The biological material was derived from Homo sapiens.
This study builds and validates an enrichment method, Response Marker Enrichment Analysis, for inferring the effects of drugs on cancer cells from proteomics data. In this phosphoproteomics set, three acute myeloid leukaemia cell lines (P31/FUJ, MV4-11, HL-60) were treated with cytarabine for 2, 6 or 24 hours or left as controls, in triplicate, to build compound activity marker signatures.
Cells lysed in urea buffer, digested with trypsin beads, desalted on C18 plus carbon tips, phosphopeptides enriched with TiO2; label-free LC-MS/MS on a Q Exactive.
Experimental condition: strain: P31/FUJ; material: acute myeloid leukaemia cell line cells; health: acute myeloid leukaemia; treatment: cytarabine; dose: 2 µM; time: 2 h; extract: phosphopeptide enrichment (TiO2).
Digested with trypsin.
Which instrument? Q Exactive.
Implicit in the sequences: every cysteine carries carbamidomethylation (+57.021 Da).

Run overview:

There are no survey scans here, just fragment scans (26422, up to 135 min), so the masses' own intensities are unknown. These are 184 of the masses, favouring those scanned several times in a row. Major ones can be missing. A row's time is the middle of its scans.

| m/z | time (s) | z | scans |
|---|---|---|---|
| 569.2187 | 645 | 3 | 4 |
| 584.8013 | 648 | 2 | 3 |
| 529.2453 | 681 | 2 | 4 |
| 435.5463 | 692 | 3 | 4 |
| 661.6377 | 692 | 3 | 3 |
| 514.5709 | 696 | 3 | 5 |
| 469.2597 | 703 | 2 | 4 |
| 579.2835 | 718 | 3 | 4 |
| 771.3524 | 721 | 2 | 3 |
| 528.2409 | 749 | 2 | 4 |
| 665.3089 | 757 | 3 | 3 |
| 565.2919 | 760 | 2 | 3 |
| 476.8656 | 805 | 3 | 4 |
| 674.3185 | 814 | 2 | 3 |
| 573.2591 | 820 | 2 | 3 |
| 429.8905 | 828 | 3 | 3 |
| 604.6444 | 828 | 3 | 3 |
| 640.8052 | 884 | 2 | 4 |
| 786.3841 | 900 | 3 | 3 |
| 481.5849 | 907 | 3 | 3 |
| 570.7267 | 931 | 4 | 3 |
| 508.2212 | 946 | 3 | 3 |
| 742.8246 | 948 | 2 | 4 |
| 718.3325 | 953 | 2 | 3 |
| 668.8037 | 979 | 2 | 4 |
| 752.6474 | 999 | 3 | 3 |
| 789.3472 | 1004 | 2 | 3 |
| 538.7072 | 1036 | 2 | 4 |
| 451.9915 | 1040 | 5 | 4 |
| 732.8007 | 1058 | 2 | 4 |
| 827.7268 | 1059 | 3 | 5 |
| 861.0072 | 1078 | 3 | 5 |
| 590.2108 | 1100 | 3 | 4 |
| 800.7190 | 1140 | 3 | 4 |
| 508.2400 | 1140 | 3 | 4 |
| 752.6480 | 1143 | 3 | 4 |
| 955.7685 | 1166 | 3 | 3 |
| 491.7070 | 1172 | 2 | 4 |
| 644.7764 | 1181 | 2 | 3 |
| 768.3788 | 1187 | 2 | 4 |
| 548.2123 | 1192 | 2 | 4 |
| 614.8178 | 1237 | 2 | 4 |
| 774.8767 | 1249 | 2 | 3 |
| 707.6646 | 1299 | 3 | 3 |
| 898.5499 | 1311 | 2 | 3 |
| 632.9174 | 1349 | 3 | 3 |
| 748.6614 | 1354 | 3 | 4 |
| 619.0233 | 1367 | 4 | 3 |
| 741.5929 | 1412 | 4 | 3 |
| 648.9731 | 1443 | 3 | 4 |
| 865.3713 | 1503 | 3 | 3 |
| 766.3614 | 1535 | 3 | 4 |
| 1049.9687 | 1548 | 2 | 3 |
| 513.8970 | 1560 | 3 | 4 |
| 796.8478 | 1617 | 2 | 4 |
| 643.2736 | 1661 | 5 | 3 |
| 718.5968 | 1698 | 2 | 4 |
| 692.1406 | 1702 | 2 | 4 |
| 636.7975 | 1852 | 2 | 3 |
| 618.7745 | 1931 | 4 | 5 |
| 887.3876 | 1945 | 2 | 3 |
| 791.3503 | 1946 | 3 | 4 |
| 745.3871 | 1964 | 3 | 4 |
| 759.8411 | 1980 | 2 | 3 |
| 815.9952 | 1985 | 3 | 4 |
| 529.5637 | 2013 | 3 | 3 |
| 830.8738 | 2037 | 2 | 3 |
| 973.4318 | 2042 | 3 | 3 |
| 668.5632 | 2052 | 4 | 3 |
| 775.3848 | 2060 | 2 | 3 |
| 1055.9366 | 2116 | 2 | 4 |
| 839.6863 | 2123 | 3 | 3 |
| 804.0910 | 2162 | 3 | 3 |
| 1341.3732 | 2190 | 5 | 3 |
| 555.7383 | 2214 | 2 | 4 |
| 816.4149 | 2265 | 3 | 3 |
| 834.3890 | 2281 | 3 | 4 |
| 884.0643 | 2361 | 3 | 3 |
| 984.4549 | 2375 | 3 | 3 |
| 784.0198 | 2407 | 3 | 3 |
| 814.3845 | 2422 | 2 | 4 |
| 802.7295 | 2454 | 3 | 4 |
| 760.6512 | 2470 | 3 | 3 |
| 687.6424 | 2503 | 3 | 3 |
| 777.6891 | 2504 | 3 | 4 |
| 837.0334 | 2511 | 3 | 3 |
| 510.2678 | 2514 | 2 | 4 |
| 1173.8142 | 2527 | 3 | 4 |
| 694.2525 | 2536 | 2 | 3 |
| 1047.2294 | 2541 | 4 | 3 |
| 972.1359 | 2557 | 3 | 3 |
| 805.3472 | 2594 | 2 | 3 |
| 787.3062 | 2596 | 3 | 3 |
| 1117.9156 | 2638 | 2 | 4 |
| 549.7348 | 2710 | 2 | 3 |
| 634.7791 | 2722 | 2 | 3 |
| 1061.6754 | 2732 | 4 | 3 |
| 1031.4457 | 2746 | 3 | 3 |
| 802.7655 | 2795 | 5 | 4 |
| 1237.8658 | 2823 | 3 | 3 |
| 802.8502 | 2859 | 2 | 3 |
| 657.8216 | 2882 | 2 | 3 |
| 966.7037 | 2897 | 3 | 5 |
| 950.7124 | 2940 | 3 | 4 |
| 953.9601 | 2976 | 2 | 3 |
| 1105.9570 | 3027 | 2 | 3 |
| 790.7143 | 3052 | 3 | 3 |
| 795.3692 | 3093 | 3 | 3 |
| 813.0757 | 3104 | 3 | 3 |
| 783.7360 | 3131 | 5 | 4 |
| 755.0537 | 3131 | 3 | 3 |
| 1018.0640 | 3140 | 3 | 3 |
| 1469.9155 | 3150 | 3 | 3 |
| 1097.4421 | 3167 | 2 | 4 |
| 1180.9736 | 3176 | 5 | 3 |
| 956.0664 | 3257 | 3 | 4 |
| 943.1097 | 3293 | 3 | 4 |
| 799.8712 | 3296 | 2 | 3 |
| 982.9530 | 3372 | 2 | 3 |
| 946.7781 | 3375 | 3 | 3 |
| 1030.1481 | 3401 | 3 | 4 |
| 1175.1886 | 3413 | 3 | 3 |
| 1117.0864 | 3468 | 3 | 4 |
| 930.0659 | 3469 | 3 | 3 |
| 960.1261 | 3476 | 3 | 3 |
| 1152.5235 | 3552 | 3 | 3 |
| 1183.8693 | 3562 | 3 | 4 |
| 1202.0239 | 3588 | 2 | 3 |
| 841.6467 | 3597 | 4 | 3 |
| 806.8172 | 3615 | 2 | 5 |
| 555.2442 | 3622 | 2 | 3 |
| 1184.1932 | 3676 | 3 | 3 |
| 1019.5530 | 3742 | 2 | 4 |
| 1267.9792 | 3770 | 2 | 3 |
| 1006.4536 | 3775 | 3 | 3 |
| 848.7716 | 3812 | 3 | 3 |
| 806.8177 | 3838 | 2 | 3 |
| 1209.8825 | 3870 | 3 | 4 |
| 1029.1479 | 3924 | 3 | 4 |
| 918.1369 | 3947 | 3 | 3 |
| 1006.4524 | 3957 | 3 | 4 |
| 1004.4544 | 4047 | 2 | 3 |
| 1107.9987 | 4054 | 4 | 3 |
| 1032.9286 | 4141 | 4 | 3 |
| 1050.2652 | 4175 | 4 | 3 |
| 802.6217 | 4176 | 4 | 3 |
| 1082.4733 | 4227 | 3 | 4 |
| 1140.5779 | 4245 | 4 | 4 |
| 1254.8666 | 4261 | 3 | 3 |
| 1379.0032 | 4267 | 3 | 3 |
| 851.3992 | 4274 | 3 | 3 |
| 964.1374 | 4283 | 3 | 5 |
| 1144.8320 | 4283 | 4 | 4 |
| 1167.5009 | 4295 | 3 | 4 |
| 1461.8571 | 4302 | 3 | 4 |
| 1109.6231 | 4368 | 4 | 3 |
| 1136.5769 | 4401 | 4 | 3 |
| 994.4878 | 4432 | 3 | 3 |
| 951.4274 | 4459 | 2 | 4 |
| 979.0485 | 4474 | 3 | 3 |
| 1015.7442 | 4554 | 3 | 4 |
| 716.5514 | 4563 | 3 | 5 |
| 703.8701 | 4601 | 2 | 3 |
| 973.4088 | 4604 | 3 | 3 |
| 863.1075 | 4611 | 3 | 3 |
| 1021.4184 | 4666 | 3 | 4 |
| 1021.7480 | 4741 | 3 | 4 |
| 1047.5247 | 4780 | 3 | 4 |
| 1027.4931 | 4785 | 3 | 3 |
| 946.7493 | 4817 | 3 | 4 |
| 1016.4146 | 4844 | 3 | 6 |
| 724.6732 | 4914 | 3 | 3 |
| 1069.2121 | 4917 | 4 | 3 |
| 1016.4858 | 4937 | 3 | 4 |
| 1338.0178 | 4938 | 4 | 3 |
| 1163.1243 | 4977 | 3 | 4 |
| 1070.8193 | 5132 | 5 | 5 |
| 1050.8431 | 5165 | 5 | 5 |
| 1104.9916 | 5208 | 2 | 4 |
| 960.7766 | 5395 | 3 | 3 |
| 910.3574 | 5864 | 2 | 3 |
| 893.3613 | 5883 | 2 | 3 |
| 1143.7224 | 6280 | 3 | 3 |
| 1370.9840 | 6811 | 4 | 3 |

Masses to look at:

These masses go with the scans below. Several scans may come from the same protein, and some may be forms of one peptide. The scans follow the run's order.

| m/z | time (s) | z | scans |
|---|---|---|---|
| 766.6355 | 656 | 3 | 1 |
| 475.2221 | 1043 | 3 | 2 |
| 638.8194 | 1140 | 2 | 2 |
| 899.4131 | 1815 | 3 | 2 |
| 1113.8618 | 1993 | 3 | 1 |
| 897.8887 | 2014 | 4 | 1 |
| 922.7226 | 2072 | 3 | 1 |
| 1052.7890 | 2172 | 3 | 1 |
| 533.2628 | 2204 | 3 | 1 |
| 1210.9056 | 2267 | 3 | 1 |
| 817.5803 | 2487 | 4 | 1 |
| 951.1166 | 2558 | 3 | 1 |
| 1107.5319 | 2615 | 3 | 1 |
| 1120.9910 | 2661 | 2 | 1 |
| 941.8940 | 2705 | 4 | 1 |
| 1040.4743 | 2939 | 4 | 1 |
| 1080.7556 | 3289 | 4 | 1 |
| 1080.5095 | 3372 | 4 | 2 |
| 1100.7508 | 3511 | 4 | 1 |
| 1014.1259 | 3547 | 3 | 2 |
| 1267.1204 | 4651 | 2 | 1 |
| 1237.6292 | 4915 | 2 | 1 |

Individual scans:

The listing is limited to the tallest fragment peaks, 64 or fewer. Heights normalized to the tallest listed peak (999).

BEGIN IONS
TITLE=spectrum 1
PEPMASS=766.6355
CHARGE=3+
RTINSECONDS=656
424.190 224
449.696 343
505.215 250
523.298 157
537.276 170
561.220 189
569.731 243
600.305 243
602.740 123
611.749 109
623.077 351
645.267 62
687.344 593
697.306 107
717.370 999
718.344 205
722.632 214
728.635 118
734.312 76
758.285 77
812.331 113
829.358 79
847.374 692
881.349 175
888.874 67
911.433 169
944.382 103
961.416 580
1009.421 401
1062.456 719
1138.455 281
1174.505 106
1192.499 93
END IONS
First choice: SGAAHLCDS(ph)QETNCSTAGHSK
Probability: 0.99
From: Ubiquitin carboxyl-terminal hydrolase 36 (USP36, Q9P275)
Ion assignments: {"424.190": "b5", "505.215": "b10-H3PO4²⁺", "537.276": "b6", "569.731": "b11-H3PO4²⁺", "600.305": "y6", "687.344": "y7", "697.306": "b7", "812.331": "b8", "829.358": "y8-H2O", "847.374": "y8", "881.349": "b9-H3PO4", "888.874": "y16-H3PO4²⁺", "944.382": "y9-NH3", "961.416": "y9", "1009.421": "b10-H3PO4", "1062.456": "y10", "1138.455": "b11-H3PO4"}

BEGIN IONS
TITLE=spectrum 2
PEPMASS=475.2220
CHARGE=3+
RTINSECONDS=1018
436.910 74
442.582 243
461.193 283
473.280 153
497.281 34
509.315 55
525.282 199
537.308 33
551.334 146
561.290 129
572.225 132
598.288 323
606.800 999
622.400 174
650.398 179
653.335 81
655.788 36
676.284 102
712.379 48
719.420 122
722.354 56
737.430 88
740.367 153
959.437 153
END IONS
First choice: IPRPSVSQGCS(ph)R
Probability: 0.99
From: CLIP-associating protein 2 (CLASP2, O75122)
Ion assignments: {"461.193": "y4-H3PO4", "551.334": "b5", "606.800": "y11-H3PO4²⁺", "622.400": "a6", "650.398": "b6", "655.788": "y11²⁺", "676.284": "y6-H3PO4", "719.420": "b7-H2O", "737.430": "b7", "959.437": "y9-H3PO4"}

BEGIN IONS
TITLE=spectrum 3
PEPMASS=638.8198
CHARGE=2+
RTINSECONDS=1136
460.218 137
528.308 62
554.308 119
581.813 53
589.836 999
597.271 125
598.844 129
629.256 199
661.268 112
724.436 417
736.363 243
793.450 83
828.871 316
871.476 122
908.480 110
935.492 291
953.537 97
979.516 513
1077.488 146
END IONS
First choice: AKADS(ph)PVNGLPK
Probability: 0.99
From: Cyclin-L2 (CCNL2, Q96S94)
Ion assignments: {"528.308": "y5", "554.308": "y11-H3PO4²⁺", "589.836": "precursor-H3PO4²⁺", "724.436": "y7", "793.450": "y8-H3PO4", "908.480": "y9-H3PO4", "935.492": "b10-H3PO4", "979.516": "y10-H3PO4", "1077.488": "y10"}

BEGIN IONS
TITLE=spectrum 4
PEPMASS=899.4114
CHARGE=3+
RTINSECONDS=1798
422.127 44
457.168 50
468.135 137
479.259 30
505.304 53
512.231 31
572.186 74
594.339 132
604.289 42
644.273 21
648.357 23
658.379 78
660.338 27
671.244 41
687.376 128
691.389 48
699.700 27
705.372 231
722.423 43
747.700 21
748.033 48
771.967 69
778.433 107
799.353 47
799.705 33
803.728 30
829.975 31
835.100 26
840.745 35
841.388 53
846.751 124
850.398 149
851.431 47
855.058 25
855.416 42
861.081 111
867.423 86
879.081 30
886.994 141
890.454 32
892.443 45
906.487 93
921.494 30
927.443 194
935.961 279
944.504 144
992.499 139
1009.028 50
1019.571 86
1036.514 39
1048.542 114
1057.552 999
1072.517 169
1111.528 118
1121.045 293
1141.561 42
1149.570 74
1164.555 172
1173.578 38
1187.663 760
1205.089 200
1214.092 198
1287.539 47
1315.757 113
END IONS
First choice: NS(ph)SSPCISGTTHTLHDSSVASIETK
Probability: 0.30
Alternatives: NSS(ph)SPCISGTTHTLHDSSVASIETK 0.30; NSSS(ph)PCISGTTHTLHDSSVASIETK 0.25
These differ only in where the modification sits.
From: Protein DOP1A (DOP1A, Q5JWR5)
Ion assignments (best match): {"648.357": "y6", "855.416": "y16-NH3²⁺", "892.443": "y17²⁺", "921.494": "y9", "927.443": "y18-NH3²⁺", "935.961": "y18²⁺", "992.499": "y19²⁺", "1036.514": "y10", "1072.517": "y20²⁺", "1121.045": "y21²⁺", "1164.555": "y22²⁺", "1173.578": "y11"}

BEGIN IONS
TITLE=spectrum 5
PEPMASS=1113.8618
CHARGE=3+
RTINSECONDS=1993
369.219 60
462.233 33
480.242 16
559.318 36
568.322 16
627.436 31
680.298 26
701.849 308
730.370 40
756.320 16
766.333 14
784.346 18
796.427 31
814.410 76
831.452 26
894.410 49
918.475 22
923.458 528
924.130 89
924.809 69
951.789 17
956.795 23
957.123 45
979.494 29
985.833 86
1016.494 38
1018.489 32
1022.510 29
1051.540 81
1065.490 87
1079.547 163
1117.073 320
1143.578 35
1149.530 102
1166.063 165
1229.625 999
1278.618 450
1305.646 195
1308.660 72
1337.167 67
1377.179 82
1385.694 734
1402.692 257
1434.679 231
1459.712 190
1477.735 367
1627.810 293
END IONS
First choice: GTEPSPGGTPQPSRPVS(ph)PAGPPEGVPEEAQPPR
Probability: 0.75
Alternatives: GTEPSPGGTPQPS(ph)RPVSPAGPPEGVPEEAQPPR 0.15
These differ only in where the modification sits.
From: B-cell CLL/lymphoma 7 protein family member C (BCL7C, Q8WUZ0)
Ion assignments (best match): {"369.219": "y3", "462.233": "y8²⁺", "480.242": "int. PPEGV", "568.322": "y5", "701.849": "y13²⁺", "730.370": "y14²⁺", "766.333": "b9-H2O", "784.346": "b9", "814.410": "y16²⁺", "923.458": "y8", "1022.510": "y9", "1065.490": "y20-NH3²⁺", "1079.547": "y10", "1117.073": "y22-H3PO4²⁺", "1166.063": "y22²⁺", "1229.625": "y24-H3PO4²⁺", "1278.618": "y24²⁺", "1305.646": "y12", "1308.660": "y26-H3PO4²⁺", "1337.167": "y27-H3PO4²⁺", "1377.179": "y27-H2O²⁺", "1385.694": "y13-NH3", "1402.692": "y13", "1434.679": "y28²⁺", "1459.712": "y14", "1477.735": "y30-H3PO4²⁺", "1627.810": "y16"}

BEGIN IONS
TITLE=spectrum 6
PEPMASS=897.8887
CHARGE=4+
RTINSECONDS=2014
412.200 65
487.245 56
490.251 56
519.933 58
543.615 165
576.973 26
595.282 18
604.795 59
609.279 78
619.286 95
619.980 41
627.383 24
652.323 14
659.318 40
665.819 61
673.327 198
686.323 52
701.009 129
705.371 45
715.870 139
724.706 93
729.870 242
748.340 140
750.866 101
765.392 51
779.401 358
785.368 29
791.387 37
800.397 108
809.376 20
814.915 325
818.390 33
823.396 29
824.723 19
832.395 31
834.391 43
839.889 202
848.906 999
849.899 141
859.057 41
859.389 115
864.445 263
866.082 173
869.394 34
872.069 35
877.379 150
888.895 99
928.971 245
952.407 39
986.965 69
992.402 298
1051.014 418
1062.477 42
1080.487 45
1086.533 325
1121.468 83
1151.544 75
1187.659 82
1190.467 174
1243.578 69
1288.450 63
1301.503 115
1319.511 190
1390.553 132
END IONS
First choice: KCGSGPVHISGQHLVAVEEDAES(ph)EDEEEEDVK
Probability: 0.99
From: Nucleophosmin (NPM1, P06748)
Ion assignments: {"412.200": "b8²⁺", "490.251": "y4", "519.933": "b15³⁺", "543.615": "b16³⁺", "604.795": "b12²⁺", "619.286": "y5", "673.327": "b13²⁺", "686.323": "b7", "701.009": "b20³⁺", "729.870": "b14²⁺", "748.340": "y6", "779.401": "b15²⁺", "814.915": "b16²⁺", "823.396": "b8", "864.445": "b17²⁺", "877.379": "y7", "928.971": "b18²⁺", "992.402": "y8", "1051.014": "b20²⁺", "1086.533": "b21²⁺", "1121.468": "y9", "1190.467": "y10-H3PO4", "1288.450": "y10", "1319.511": "y11-H3PO4", "1390.553": "y12-H3PO4"}

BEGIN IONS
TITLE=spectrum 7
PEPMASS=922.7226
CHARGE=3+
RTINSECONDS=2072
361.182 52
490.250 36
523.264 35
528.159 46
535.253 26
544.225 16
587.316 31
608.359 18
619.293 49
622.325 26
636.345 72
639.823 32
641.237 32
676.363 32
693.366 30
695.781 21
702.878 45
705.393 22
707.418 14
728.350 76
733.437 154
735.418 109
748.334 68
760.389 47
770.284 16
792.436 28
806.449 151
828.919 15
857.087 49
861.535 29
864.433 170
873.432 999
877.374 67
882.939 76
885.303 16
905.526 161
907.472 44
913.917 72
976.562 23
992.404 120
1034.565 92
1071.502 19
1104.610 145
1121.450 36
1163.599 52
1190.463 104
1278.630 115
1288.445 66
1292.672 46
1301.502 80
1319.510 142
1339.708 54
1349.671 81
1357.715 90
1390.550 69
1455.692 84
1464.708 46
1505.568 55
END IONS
Compared with scan 6, the neutral mass is about 822.38 Da lighter. Recurring here: scan 6's y4, y5, y6, y7, y8, y9 and y10. Shifted by that mass, divided by the ion's charge: that scan's b20²⁺ to 639.823 (b12²⁺ here).
First choice: ISGQHLVAVEEDAES(ph)EDEEEEDVK
Probability: 0.99
From: Nucleophosmin (NPM1, P06748)
Ion assignments: {"490.250": "y4", "523.264": "b5", "619.293": "y5", "636.345": "b6", "639.823": "b12²⁺", "695.781": "y12-H3PO4²⁺", "707.418": "a7", "735.418": "b7", "748.334": "y6", "806.449": "b8", "877.374": "y7", "905.526": "b9", "992.404": "y8", "1034.565": "b10", "1121.450": "y9", "1163.599": "b11", "1190.463": "y10-H3PO4", "1278.630": "b12", "1288.445": "y10", "1301.502": "b23-H2O²⁺", "1319.510": "y11-H3PO4", "1349.671": "b13", "1390.550": "y12-H3PO4", "1505.568": "y13-H3PO4"}

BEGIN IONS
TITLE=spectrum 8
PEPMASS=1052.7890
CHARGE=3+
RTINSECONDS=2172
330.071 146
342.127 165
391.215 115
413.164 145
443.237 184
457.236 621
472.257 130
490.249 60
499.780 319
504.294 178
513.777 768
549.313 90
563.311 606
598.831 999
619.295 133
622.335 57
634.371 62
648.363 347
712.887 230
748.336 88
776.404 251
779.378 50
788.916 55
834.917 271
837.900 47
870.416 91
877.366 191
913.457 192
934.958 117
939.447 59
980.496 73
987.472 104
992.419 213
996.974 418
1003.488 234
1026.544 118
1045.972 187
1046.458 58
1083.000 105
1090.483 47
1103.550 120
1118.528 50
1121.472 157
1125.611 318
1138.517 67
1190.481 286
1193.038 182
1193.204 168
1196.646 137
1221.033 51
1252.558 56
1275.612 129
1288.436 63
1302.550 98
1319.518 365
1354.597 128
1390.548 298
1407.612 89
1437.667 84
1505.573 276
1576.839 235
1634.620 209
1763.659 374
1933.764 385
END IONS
Against scan 7, this peptide measures about 390.20 Da heavier. The peaks in common include scan 7's y4, y5, y6, y7, y8 and y10. Shifted by that mass, divided by the ion's charge: that scan's b5 to 913.457 (b9 here), b6 to 1026.544 (b10 here), b7 to 1125.611 (b11 here), b8 to 1196.646 (b12 here), b12²⁺ to 834.917 (b16²⁺ here).
First choice: GPVHISGQHLVAVEEDAES(ph)EDEEEEDVK
Probability: 0.99
From: Nucleophosmin (NPM1, P06748)
Ion assignments: {"391.215": "b4", "457.236": "b9²⁺", "490.249": "y4", "504.294": "b5", "513.777": "b10²⁺", "563.311": "b11²⁺", "598.831": "b12²⁺", "619.295": "y5", "648.363": "b13²⁺", "712.887": "b14²⁺", "748.336": "y6", "776.404": "b8", "834.917": "b16²⁺", "877.366": "y7", "913.457": "b9", "934.958": "b18²⁺", "992.419": "y8", "1026.544": "b10", "1083.000": "b20²⁺", "1125.611": "b11", "1190.481": "y10-H3PO4", "1196.646": "b12", "1288.436": "y10", "1319.518": "y11-H3PO4", "1390.548": "y12-H3PO4", "1505.573": "y13-H3PO4", "1634.620": "y14-H3PO4", "1763.659": "y15-H3PO4", "1933.764": "y17-H3PO4"}

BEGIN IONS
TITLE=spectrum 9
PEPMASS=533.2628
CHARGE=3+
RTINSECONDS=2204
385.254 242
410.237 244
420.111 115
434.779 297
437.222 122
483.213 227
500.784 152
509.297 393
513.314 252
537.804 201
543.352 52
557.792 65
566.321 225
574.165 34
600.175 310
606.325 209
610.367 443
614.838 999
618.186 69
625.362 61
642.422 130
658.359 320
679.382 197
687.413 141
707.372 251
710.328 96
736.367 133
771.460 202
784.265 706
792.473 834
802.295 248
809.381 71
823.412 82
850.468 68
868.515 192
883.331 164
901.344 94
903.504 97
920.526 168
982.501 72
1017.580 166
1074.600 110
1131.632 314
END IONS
First choice: SPSPGGPQLS(ph)PQLPR
Probability: 0.99
From: Nck-associated protein 5-like (NCKAP5L, Q9HCH0)
Ion assignments: {"385.254": "y3", "437.222": "y7-NH3²⁺", "483.213": "b6", "509.297": "y9-H3PO4²⁺", "513.314": "y4", "537.804": "y10-H3PO4²⁺", "566.321": "y11-H3PO4²⁺", "610.367": "y5", "614.838": "y12-H3PO4²⁺", "658.359": "y13-H3PO4²⁺", "679.382": "y6-H3PO4", "792.473": "y7-H3PO4", "920.526": "y8-H3PO4", "1017.580": "y9-H3PO4", "1074.600": "y10-H3PO4", "1131.632": "y11-H3PO4"}

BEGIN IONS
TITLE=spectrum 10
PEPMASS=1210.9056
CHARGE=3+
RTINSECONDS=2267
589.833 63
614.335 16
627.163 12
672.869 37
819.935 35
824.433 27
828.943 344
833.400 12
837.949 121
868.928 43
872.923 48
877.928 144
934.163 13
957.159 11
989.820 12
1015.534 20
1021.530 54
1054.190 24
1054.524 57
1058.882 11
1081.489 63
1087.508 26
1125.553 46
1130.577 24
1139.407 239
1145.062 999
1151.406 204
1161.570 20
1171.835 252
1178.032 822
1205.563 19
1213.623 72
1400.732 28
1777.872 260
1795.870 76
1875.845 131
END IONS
First choice: none found

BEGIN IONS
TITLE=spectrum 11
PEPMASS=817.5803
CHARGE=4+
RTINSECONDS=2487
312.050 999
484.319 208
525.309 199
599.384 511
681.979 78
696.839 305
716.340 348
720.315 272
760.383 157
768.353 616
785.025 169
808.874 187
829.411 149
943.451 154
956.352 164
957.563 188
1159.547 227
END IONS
First choice: DSGCYIS(ph)SGNSDNGKEDLESENLSDMVHK
Probability: 0.15
Alternatives: DS(ph)GCYISSGNSDNGKEDLESENLSDMVHK 0.10; DSGCYISSGNS(ph)DNGKEDLESENLSDMVHK 0.10; DSGCYISS(ph)GNSDNGKEDLESENLSDMVHK 0.10
These differ only in where the modification sits.
From: SAM domain-containing protein SAMSN-1 (SAMSN1, Q9NSI8), if the peptide is right
Ion assignments (best match): {"716.340": "y6", "829.411": "y7", "943.451": "y8", "1159.547": "y10"}

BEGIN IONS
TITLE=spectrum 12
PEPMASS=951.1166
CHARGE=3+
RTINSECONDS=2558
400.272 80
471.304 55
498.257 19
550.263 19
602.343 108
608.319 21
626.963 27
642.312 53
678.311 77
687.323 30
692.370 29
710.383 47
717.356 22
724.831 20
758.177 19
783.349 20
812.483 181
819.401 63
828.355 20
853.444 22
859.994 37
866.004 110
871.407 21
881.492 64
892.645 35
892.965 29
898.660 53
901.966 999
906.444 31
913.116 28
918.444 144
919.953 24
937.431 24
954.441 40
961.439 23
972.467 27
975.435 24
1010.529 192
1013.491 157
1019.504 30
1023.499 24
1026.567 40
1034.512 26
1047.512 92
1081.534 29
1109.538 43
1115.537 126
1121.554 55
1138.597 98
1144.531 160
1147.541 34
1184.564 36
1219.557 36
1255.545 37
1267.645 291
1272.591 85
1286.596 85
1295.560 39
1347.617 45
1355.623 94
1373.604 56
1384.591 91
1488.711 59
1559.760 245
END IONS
First choice: SVISHSVTSDMQTIEQES(ph)PIMAKPR
Probability: 0.99
From: ADP-ribosylation factor GTPase-activating protein 3 (ARFGAP3, Q9NP61)
Ion assignments: {"471.304": "y4", "602.343": "y5", "687.323": "b13²⁺", "692.370": "b7-H2O", "710.383": "b7", "812.483": "y7", "1013.491": "b10", "1115.537": "y20-H3PO4²⁺", "1138.597": "y10-H3PO4", "1144.531": "b11", "1219.557": "y10-NH3", "1267.645": "y11-H3PO4", "1272.591": "b12", "1347.617": "y11-H2O", "1355.623": "b13-H2O"}

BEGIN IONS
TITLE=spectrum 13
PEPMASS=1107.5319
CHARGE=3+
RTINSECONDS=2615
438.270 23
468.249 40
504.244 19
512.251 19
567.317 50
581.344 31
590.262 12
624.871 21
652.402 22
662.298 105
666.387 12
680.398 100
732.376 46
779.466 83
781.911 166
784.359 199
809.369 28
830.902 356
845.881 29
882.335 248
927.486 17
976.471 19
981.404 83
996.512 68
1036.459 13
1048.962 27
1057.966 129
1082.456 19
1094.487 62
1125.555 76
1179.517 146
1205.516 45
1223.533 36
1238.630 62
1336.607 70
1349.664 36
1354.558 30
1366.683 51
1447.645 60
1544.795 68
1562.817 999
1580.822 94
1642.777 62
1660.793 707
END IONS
First choice: not identified

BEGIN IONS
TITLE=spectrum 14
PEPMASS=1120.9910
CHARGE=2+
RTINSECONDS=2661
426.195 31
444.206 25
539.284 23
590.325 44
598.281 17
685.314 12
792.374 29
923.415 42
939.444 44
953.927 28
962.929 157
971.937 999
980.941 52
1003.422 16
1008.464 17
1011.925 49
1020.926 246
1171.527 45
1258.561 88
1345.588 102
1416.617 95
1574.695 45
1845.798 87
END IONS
First choice: LSPPSSSAASSYS(ph)FSDLNSTR
Probability: 0.80
Alternatives: LSPPSSSAASS(ph)YSFSDLNSTR 0.15
These differ only in where the modification sits.
From: Emerin (EMD, P50402)
Ion assignments (best match): {"590.325": "y5", "792.374": "y7", "923.415": "y18-H3PO4²⁺", "939.444": "y8", "971.937": "y19-H3PO4²⁺", "1008.464": "y9-H3PO4", "1011.925": "y19-H2O²⁺", "1020.926": "y19²⁺", "1171.527": "y10-H3PO4", "1258.561": "y11-H3PO4", "1345.588": "y12-H3PO4", "1416.617": "y13-H3PO4", "1574.695": "y15-H3PO4", "1845.798": "y18-H3PO4"}

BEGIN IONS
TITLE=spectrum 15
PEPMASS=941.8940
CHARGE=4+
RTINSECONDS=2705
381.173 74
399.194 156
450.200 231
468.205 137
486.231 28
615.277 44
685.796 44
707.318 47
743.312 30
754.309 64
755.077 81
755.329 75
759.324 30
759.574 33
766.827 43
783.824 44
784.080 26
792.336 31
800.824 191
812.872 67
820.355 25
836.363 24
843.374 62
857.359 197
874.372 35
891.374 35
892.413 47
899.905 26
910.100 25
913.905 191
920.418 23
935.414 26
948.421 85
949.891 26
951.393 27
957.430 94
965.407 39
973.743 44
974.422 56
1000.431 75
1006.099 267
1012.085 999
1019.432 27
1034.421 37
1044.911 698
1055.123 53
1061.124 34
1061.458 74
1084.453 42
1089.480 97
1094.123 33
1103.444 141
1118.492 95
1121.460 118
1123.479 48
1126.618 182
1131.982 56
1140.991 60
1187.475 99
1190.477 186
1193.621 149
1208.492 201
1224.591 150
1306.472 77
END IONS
First choice: (pyro)-QSVTSFPDADAFHHQVHDDDLLSSS(ph)EEECKDR
Probability: 0.50
Alternatives: (pyro)-QSVTSFPDADAFHHQVHDDDLLSS(ph)SEEECKDR 0.25; (pyro)-QSVTSFPDADAFHHQVHDDDLLS(ph)SSEEECKDR 0.15
These differ only in where the modification sits.
From: Emerin (EMD, P50402)
Ion assignments (best match): {"399.194": "b4", "615.277": "b6-H2O", "707.318": "y5", "766.827": "y12²⁺", "836.363": "y6", "965.407": "y7", "1034.421": "y8-H3PO4", "1121.460": "y18²⁺", "1140.991": "y19-H3PO4²⁺", "1208.492": "y10-H3PO4", "1306.472": "y10"}

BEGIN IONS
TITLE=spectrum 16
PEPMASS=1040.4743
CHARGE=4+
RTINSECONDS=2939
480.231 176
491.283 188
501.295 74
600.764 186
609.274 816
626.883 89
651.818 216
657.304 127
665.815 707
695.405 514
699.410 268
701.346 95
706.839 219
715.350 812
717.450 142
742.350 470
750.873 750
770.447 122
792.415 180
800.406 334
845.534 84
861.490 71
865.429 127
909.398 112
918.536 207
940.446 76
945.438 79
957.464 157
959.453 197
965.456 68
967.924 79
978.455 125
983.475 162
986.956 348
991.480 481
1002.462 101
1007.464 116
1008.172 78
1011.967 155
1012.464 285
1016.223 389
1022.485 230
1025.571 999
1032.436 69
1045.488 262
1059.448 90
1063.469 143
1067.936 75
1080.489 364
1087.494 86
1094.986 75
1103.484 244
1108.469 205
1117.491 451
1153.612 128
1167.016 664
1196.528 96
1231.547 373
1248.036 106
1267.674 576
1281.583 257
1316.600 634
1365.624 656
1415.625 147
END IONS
First choice: CGSGPVHISGQHLVAVEEDAES(ph)EDEEEEDVKLLSISGK
Probability: 0.90
From: Nucleophosmin (NPM1, P06748)
Ion assignments: {"491.283": "y5", "600.764": "b12-NH3²⁺", "609.274": "b12²⁺", "657.304": "b13-NH3²⁺", "665.815": "b13²⁺", "706.839": "b14-NH3²⁺", "715.350": "b14²⁺", "717.450": "y7", "742.350": "b15-NH3²⁺", "750.873": "b15²⁺", "800.406": "b16²⁺", "845.534": "y8", "978.455": "b19-NH3²⁺", "986.956": "b19²⁺", "1022.485": "b20²⁺", "1063.469": "b11-NH3", "1080.489": "b11", "1167.016": "y21-H3PO4²⁺", "1231.547": "y22-H3PO4²⁺", "1316.600": "y24-H3PO4²⁺"}

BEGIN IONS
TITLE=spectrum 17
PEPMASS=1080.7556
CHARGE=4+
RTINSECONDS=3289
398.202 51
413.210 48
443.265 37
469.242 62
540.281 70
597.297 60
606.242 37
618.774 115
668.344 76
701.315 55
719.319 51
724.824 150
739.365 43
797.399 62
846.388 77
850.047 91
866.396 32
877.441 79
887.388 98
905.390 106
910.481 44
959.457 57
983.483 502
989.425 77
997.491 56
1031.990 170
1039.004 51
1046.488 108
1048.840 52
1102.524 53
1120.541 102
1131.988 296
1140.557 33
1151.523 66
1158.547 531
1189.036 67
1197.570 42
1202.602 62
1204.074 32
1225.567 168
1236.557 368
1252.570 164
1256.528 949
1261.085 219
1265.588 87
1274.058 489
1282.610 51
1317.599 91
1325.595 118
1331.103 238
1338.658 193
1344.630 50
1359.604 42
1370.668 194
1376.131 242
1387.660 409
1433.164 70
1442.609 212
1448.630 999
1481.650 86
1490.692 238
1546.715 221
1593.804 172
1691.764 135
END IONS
First choice: IETSIGQSTVIIDLTEDS(ph)NEQPDSLVDHNKLNSEASPSR picked at isotope +1
Probability: 0.40
Alternatives: IETSIGQ(deam)STVIIDLTEDS(ph)NEQPDSLVDHNKLNSEASPSR 0.10; IETSIGQSTVIIDLTEDSNEQPDSLVDHNKLNSEAS(ph)PSR picked at isotope +1 0.05
From: Chromatin assembly factor 1 subunit A (CHAF1A, Q13111), if the peptide is right
Ion assignments (best match): {"413.210": "b4-H2O", "877.441": "y16²⁺", "983.483": "y18²⁺", "1039.004": "y19-NH3²⁺", "1120.541": "b30³⁺", "1197.570": "y32³⁺", "1202.602": "y11", "1252.570": "y22²⁺", "1261.085": "y23-H3PO4²⁺", "1325.595": "y24-H3PO4²⁺", "1376.131": "y25-H3PO4²⁺", "1481.650": "y26²⁺", "1546.715": "y28-H3PO4²⁺"}

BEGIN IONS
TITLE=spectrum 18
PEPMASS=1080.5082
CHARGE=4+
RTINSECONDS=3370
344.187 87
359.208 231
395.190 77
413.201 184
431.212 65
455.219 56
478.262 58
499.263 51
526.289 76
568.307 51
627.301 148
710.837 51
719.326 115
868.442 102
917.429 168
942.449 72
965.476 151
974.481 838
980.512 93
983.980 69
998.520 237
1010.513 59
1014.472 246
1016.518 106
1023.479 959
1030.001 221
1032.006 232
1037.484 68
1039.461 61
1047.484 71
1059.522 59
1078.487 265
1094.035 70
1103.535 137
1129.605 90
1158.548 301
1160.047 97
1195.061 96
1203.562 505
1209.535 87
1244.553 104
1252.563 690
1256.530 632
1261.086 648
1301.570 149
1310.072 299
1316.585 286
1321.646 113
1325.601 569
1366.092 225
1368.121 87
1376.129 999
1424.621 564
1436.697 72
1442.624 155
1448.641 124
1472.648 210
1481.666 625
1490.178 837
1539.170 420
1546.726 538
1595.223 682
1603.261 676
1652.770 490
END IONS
First choice: IETSIGQSTVIIDLTEDSNEQPDSLVDHNKLNSEAS(ph)PSR
Probability: 0.85
Alternatives: IETSIGQSTVIIDLTEDSNEQPDSLVDHNKLNS(ph)EASPSR 0.10
These differ only in where the modification sits.
From: Chromatin assembly factor 1 subunit A (CHAF1A, Q13111)
Ion assignments (best match): {"344.187": "b3", "359.208": "y3", "413.201": "b4-H2O", "431.212": "b4", "499.263": "y5-H3PO4", "526.289": "b5-H2O", "627.301": "int. PDSLVD", "868.442": "y16-H3PO4²⁺", "917.429": "y16²⁺", "942.449": "y9-H3PO4", "974.481": "y18-H3PO4²⁺", "998.520": "b10-H2O", "1014.472": "y18-H2O²⁺", "1016.518": "b10", "1023.479": "y18²⁺", "1078.487": "y19-H2O²⁺", "1129.605": "b11", "1160.047": "y21-H3PO4²⁺", "1203.562": "y22-H3PO4²⁺", "1252.563": "y22²⁺", "1261.086": "y23-H3PO4²⁺", "1301.570": "y23-NH3²⁺", "1310.072": "y23²⁺", "1321.646": "y12-H3PO4", "1325.601": "y24-H3PO4²⁺", "1366.092": "y24-NH3²⁺", "1376.129": "y25-H3PO4²⁺", "1436.697": "y13-H3PO4", "1472.648": "y26-H2O²⁺", "1481.666": "y26²⁺", "1490.178": "y27-H3PO4²⁺", "1539.170": "y27²⁺", "1546.726": "y28-H3PO4²⁺", "1603.261": "y29-H3PO4²⁺", "1652.770": "y30-H3PO4²⁺"}

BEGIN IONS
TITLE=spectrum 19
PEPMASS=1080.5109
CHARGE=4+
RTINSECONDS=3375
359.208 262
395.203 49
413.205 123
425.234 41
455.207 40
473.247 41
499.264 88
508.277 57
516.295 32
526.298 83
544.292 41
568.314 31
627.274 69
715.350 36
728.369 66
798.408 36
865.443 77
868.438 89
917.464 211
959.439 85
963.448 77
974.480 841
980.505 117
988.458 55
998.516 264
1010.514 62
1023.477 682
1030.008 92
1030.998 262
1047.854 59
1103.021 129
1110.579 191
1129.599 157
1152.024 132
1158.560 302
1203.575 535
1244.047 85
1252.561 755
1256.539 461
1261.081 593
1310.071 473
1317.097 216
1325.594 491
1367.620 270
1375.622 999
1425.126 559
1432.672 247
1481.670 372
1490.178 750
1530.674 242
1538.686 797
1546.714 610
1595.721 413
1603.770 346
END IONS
The same precursor as scan 18 and at about the same time. Recurring here: scan 18's b11, y3, y18²⁺, y22²⁺, y23²⁺ and y26²⁺.
First choice: IETSIGQSTVIIDLTEDSNEQPDSLVDHNKLNSEAS(ph)PSR
Probability: 0.80
Alternatives: IETSIGQSTVIIDLTEDSNEQPDSLVDHNKLNS(ph)EASPSR 0.10
These differ only in where the modification sits.
From: Chromatin assembly factor 1 subunit A (CHAF1A, Q13111)
Ion assignments (best match): {"359.208": "y3", "413.205": "b4-H2O", "499.264": "y5-H3PO4", "526.298": "b5-H2O", "544.292": "b5", "715.350": "y7-H3PO4", "798.408": "b8-H2O", "868.438": "y16-H3PO4²⁺", "917.464": "b9", "974.480": "y18-H3PO4²⁺", "998.516": "b10-H2O", "1023.477": "y18²⁺", "1103.021": "y20-H3PO4²⁺", "1129.599": "b11", "1152.024": "y20²⁺", "1203.575": "y22-H3PO4²⁺", "1244.047": "y22-NH3²⁺", "1252.561": "y22²⁺", "1261.081": "y23-H3PO4²⁺", "1310.071": "y23²⁺", "1325.594": "y24-H3PO4²⁺", "1425.126": "y25²⁺", "1432.672": "y26-H3PO4²⁺", "1481.670": "y26²⁺", "1490.178": "y27-H3PO4²⁺", "1530.674": "y27-NH3²⁺", "1546.714": "y28-H3PO4²⁺", "1595.721": "y28²⁺"}

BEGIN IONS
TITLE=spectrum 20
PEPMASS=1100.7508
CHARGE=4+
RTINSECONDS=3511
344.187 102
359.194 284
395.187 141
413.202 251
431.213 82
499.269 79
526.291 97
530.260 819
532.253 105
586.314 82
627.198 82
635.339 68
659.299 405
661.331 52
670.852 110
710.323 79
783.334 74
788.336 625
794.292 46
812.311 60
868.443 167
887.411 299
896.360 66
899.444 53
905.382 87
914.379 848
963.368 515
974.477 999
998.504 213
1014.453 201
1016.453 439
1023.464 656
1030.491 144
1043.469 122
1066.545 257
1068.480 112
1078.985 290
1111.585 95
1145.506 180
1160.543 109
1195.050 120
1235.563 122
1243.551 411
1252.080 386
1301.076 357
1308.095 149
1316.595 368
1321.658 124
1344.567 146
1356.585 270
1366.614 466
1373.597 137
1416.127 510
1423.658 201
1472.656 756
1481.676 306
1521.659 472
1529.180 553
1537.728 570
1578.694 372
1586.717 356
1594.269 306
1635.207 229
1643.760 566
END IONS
First choice: IETSIGQSTVIIDLTEDS(ph)NEQPDSLVDHNKLNSEAS(ph)PSR picked at isotope +1
Probability: 0.65
Alternatives: IETSIGQSTVIIDLTEDS(ph)NEQPDSLVDHNKLNSEASPS(ph)R picked at isotope +1 0.15; IETSIGQSTVIIDLTEDS(ph)NEQPDSLVDHNKLNS(ph)EASPSR picked at isotope +1 0.05
These differ only in where the modification sits.
From: Chromatin assembly factor 1 subunit A (CHAF1A, Q13111)
Ion assignments (best match): {"344.187": "b3", "359.194": "int. TSIG", "413.202": "b4-H2O", "431.213": "b4", "499.269": "y5-H3PO4", "526.291": "b5-H2O", "661.331": "y12-H3PO4²⁺", "710.323": "y12²⁺", "868.443": "y16-H3PO4²⁺", "899.444": "b9-H2O", "974.477": "y18-H3PO4²⁺", "998.504": "b10-H2O", "1014.453": "y18-H2O²⁺", "1023.464": "y18²⁺", "1078.985": "y19-NH3²⁺", "1111.585": "b11-H2O", "1243.551": "y22-H3PO4²⁺", "1301.076": "y23-H3PO4²⁺", "1321.658": "y12-H3PO4", "1416.127": "y25-H3PO4²⁺", "1472.656": "y26-H3PO4²⁺", "1521.659": "y26²⁺", "1586.717": "y28-H3PO4²⁺"}

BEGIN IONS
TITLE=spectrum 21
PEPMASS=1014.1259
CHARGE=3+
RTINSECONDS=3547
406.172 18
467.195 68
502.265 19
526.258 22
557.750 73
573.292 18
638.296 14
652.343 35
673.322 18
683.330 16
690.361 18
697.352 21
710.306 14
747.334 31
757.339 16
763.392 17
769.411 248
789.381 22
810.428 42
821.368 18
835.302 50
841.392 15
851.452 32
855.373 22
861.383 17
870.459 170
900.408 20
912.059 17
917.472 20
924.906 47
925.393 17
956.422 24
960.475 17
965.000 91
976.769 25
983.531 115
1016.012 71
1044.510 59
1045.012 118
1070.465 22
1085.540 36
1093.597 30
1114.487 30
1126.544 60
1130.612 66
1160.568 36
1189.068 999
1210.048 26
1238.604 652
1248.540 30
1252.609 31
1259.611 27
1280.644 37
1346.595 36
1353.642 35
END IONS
First choice: ATFM(ox)VGS(ph)YGPRPEEYEFLTPVEEAPK
Probability: 0.90
From: Rho GDP-dissociation inhibitor 2 (ARHGDIB, P52566)
Ion assignments: {"467.195": "b4", "502.265": "b5-CH4SO", "573.292": "y5", "769.411": "y7", "855.373": "b8-H3PO4", "870.459": "y8", "983.531": "y9", "1016.012": "y17²⁺", "1044.510": "y18²⁺", "1045.012": "y18²⁺ isotope", "1130.612": "y10", "1160.568": "y20-H3PO4²⁺", "1189.068": "y21-H3PO4²⁺", "1238.604": "y22-H3PO4²⁺"}

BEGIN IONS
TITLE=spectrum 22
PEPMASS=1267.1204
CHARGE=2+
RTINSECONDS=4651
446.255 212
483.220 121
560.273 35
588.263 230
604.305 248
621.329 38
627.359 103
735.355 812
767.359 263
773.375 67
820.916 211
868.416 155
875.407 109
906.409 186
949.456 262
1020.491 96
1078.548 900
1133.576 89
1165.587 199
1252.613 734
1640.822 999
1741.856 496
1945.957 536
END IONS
First choice: IPS(ph)PIGFTPGPQQLLGDPFQGMR
Probability: 0.90
From: Eukaryotic translation initiation factor 4E transporter (EIF4ENIF1, Q9NRA8)
Ion assignments: {"735.355": "y6", "820.916": "y15²⁺", "875.407": "b8-H2O", "1020.491": "y9", "1078.548": "y20²⁺", "1133.576": "y10", "1640.822": "y15", "1741.856": "y16", "1945.957": "y18"}

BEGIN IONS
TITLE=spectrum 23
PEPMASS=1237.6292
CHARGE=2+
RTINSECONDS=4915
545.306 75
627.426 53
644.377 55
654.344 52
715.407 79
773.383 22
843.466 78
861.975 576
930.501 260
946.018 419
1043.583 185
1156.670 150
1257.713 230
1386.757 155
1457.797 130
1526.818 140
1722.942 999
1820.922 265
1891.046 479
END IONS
First choice: VLGSEPAPVS(ph)AETLLSQAVEQLR
Probability: 0.99
From: Pleckstrin homology domain-containing family O member 2 (PLEKHO2, Q8TD55)
Ion assignments: {"545.306": "y4", "644.377": "y5", "654.344": "b7", "715.407": "y6", "843.466": "y7", "861.975": "y16-H3PO4²⁺", "930.501": "y8", "946.018": "y18-H3PO4²⁺", "1043.583": "y9", "1156.670": "y10", "1257.713": "y11", "1386.757": "y12", "1457.797": "y13", "1526.818": "y14-H3PO4", "1722.942": "y16-H3PO4", "1820.922": "y16", "1891.046": "y18-H3PO4"}

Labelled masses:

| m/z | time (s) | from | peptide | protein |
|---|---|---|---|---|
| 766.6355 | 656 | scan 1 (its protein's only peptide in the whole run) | SGAAHLCDS(ph)QETNCSTAGHSK | USP36 (rests on one peptide) |
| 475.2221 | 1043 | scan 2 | IPRPSVSQGCS(ph)R | CLASP2 |
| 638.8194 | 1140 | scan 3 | AKADS(ph)PVNGLPK | CCNL2 |
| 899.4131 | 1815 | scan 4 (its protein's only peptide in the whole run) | NS(ph)SSPCISGTTHTLHDSSVASIETK (site uncertain) | DOP1A (rests on one peptide) |
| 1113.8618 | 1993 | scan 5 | GTEPSPGGTPQPSRPVS(ph)PAGPPEGVPEEAQPPR (site uncertain) | BCL7C |
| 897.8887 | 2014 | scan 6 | KCGSGPVHISGQHLVAVEEDAES(ph)EDEEEEDVK | NPM1 |
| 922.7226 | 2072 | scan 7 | ISGQHLVAVEEDAES(ph)EDEEEEDVK | NPM1 |
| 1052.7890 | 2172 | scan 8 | GPVHISGQHLVAVEEDAES(ph)EDEEEEDVK | NPM1 |
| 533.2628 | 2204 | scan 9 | SPSPGGPQLS(ph)PQLPR | NCKAP5L |
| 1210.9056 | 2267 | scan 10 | not assigned | - |
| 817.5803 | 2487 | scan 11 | DSGCYIS(ph)SGNSDNGKEDLESENLSDMVHK (only a guess) | SAMSN1, if the peptide is right |
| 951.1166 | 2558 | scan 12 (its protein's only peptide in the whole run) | SVISHSVTSDMQTIEQES(ph)PIMAKPR | ARFGAP3 (rests on one peptide) |
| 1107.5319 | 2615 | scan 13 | not assigned | - |
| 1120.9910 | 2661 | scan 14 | LSPPSSSAASSYS(ph)FSDLNSTR (site uncertain) | EMD |
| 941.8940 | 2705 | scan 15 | (pyro)-QSVTSFPDADAFHHQVHDDDLLSSS(ph)EEECKDR (site uncertain) | EMD |
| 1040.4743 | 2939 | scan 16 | CGSGPVHISGQHLVAVEEDAES(ph)EDEEEEDVKLLSISGK | NPM1 |
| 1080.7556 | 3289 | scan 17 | IETSIGQSTVIIDLTEDS(ph)NEQPDSLVDHNKLNSEASPSR picked at isotope +1 (only a guess) | CHAF1A, if the peptide is right |
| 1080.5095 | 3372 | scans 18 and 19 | IETSIGQSTVIIDLTEDSNEQPDSLVDHNKLNSEAS(ph)PSR (site uncertain) | CHAF1A |
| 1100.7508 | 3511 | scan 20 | IETSIGQSTVIIDLTEDS(ph)NEQPDSLVDHNKLNSEAS(ph)PSR picked at isotope +1 (site uncertain) | CHAF1A |
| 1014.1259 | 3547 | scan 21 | ATFM(ox)VGS(ph)YGPRPEEYEFLTPVEEAPK | ARHGDIB |
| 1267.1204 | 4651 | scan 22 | IPS(ph)PIGFTPGPQQLLGDPFQGMR | EIF4ENIF1 |
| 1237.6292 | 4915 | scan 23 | VLGSEPAPVS(ph)AETLLSQAVEQLR | PLEKHO2 |

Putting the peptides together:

- Scans 6, 7, 8 and 16: 4 peptides of Nucleophosmin (NPM1, P06748). These scans cover residues 103-141 of its 294 residues.
- Scans 14 and 15: 2 peptides of Emerin (EMD, P50402). These scans cover residues 48-68 and 119-150 of its 254 residues.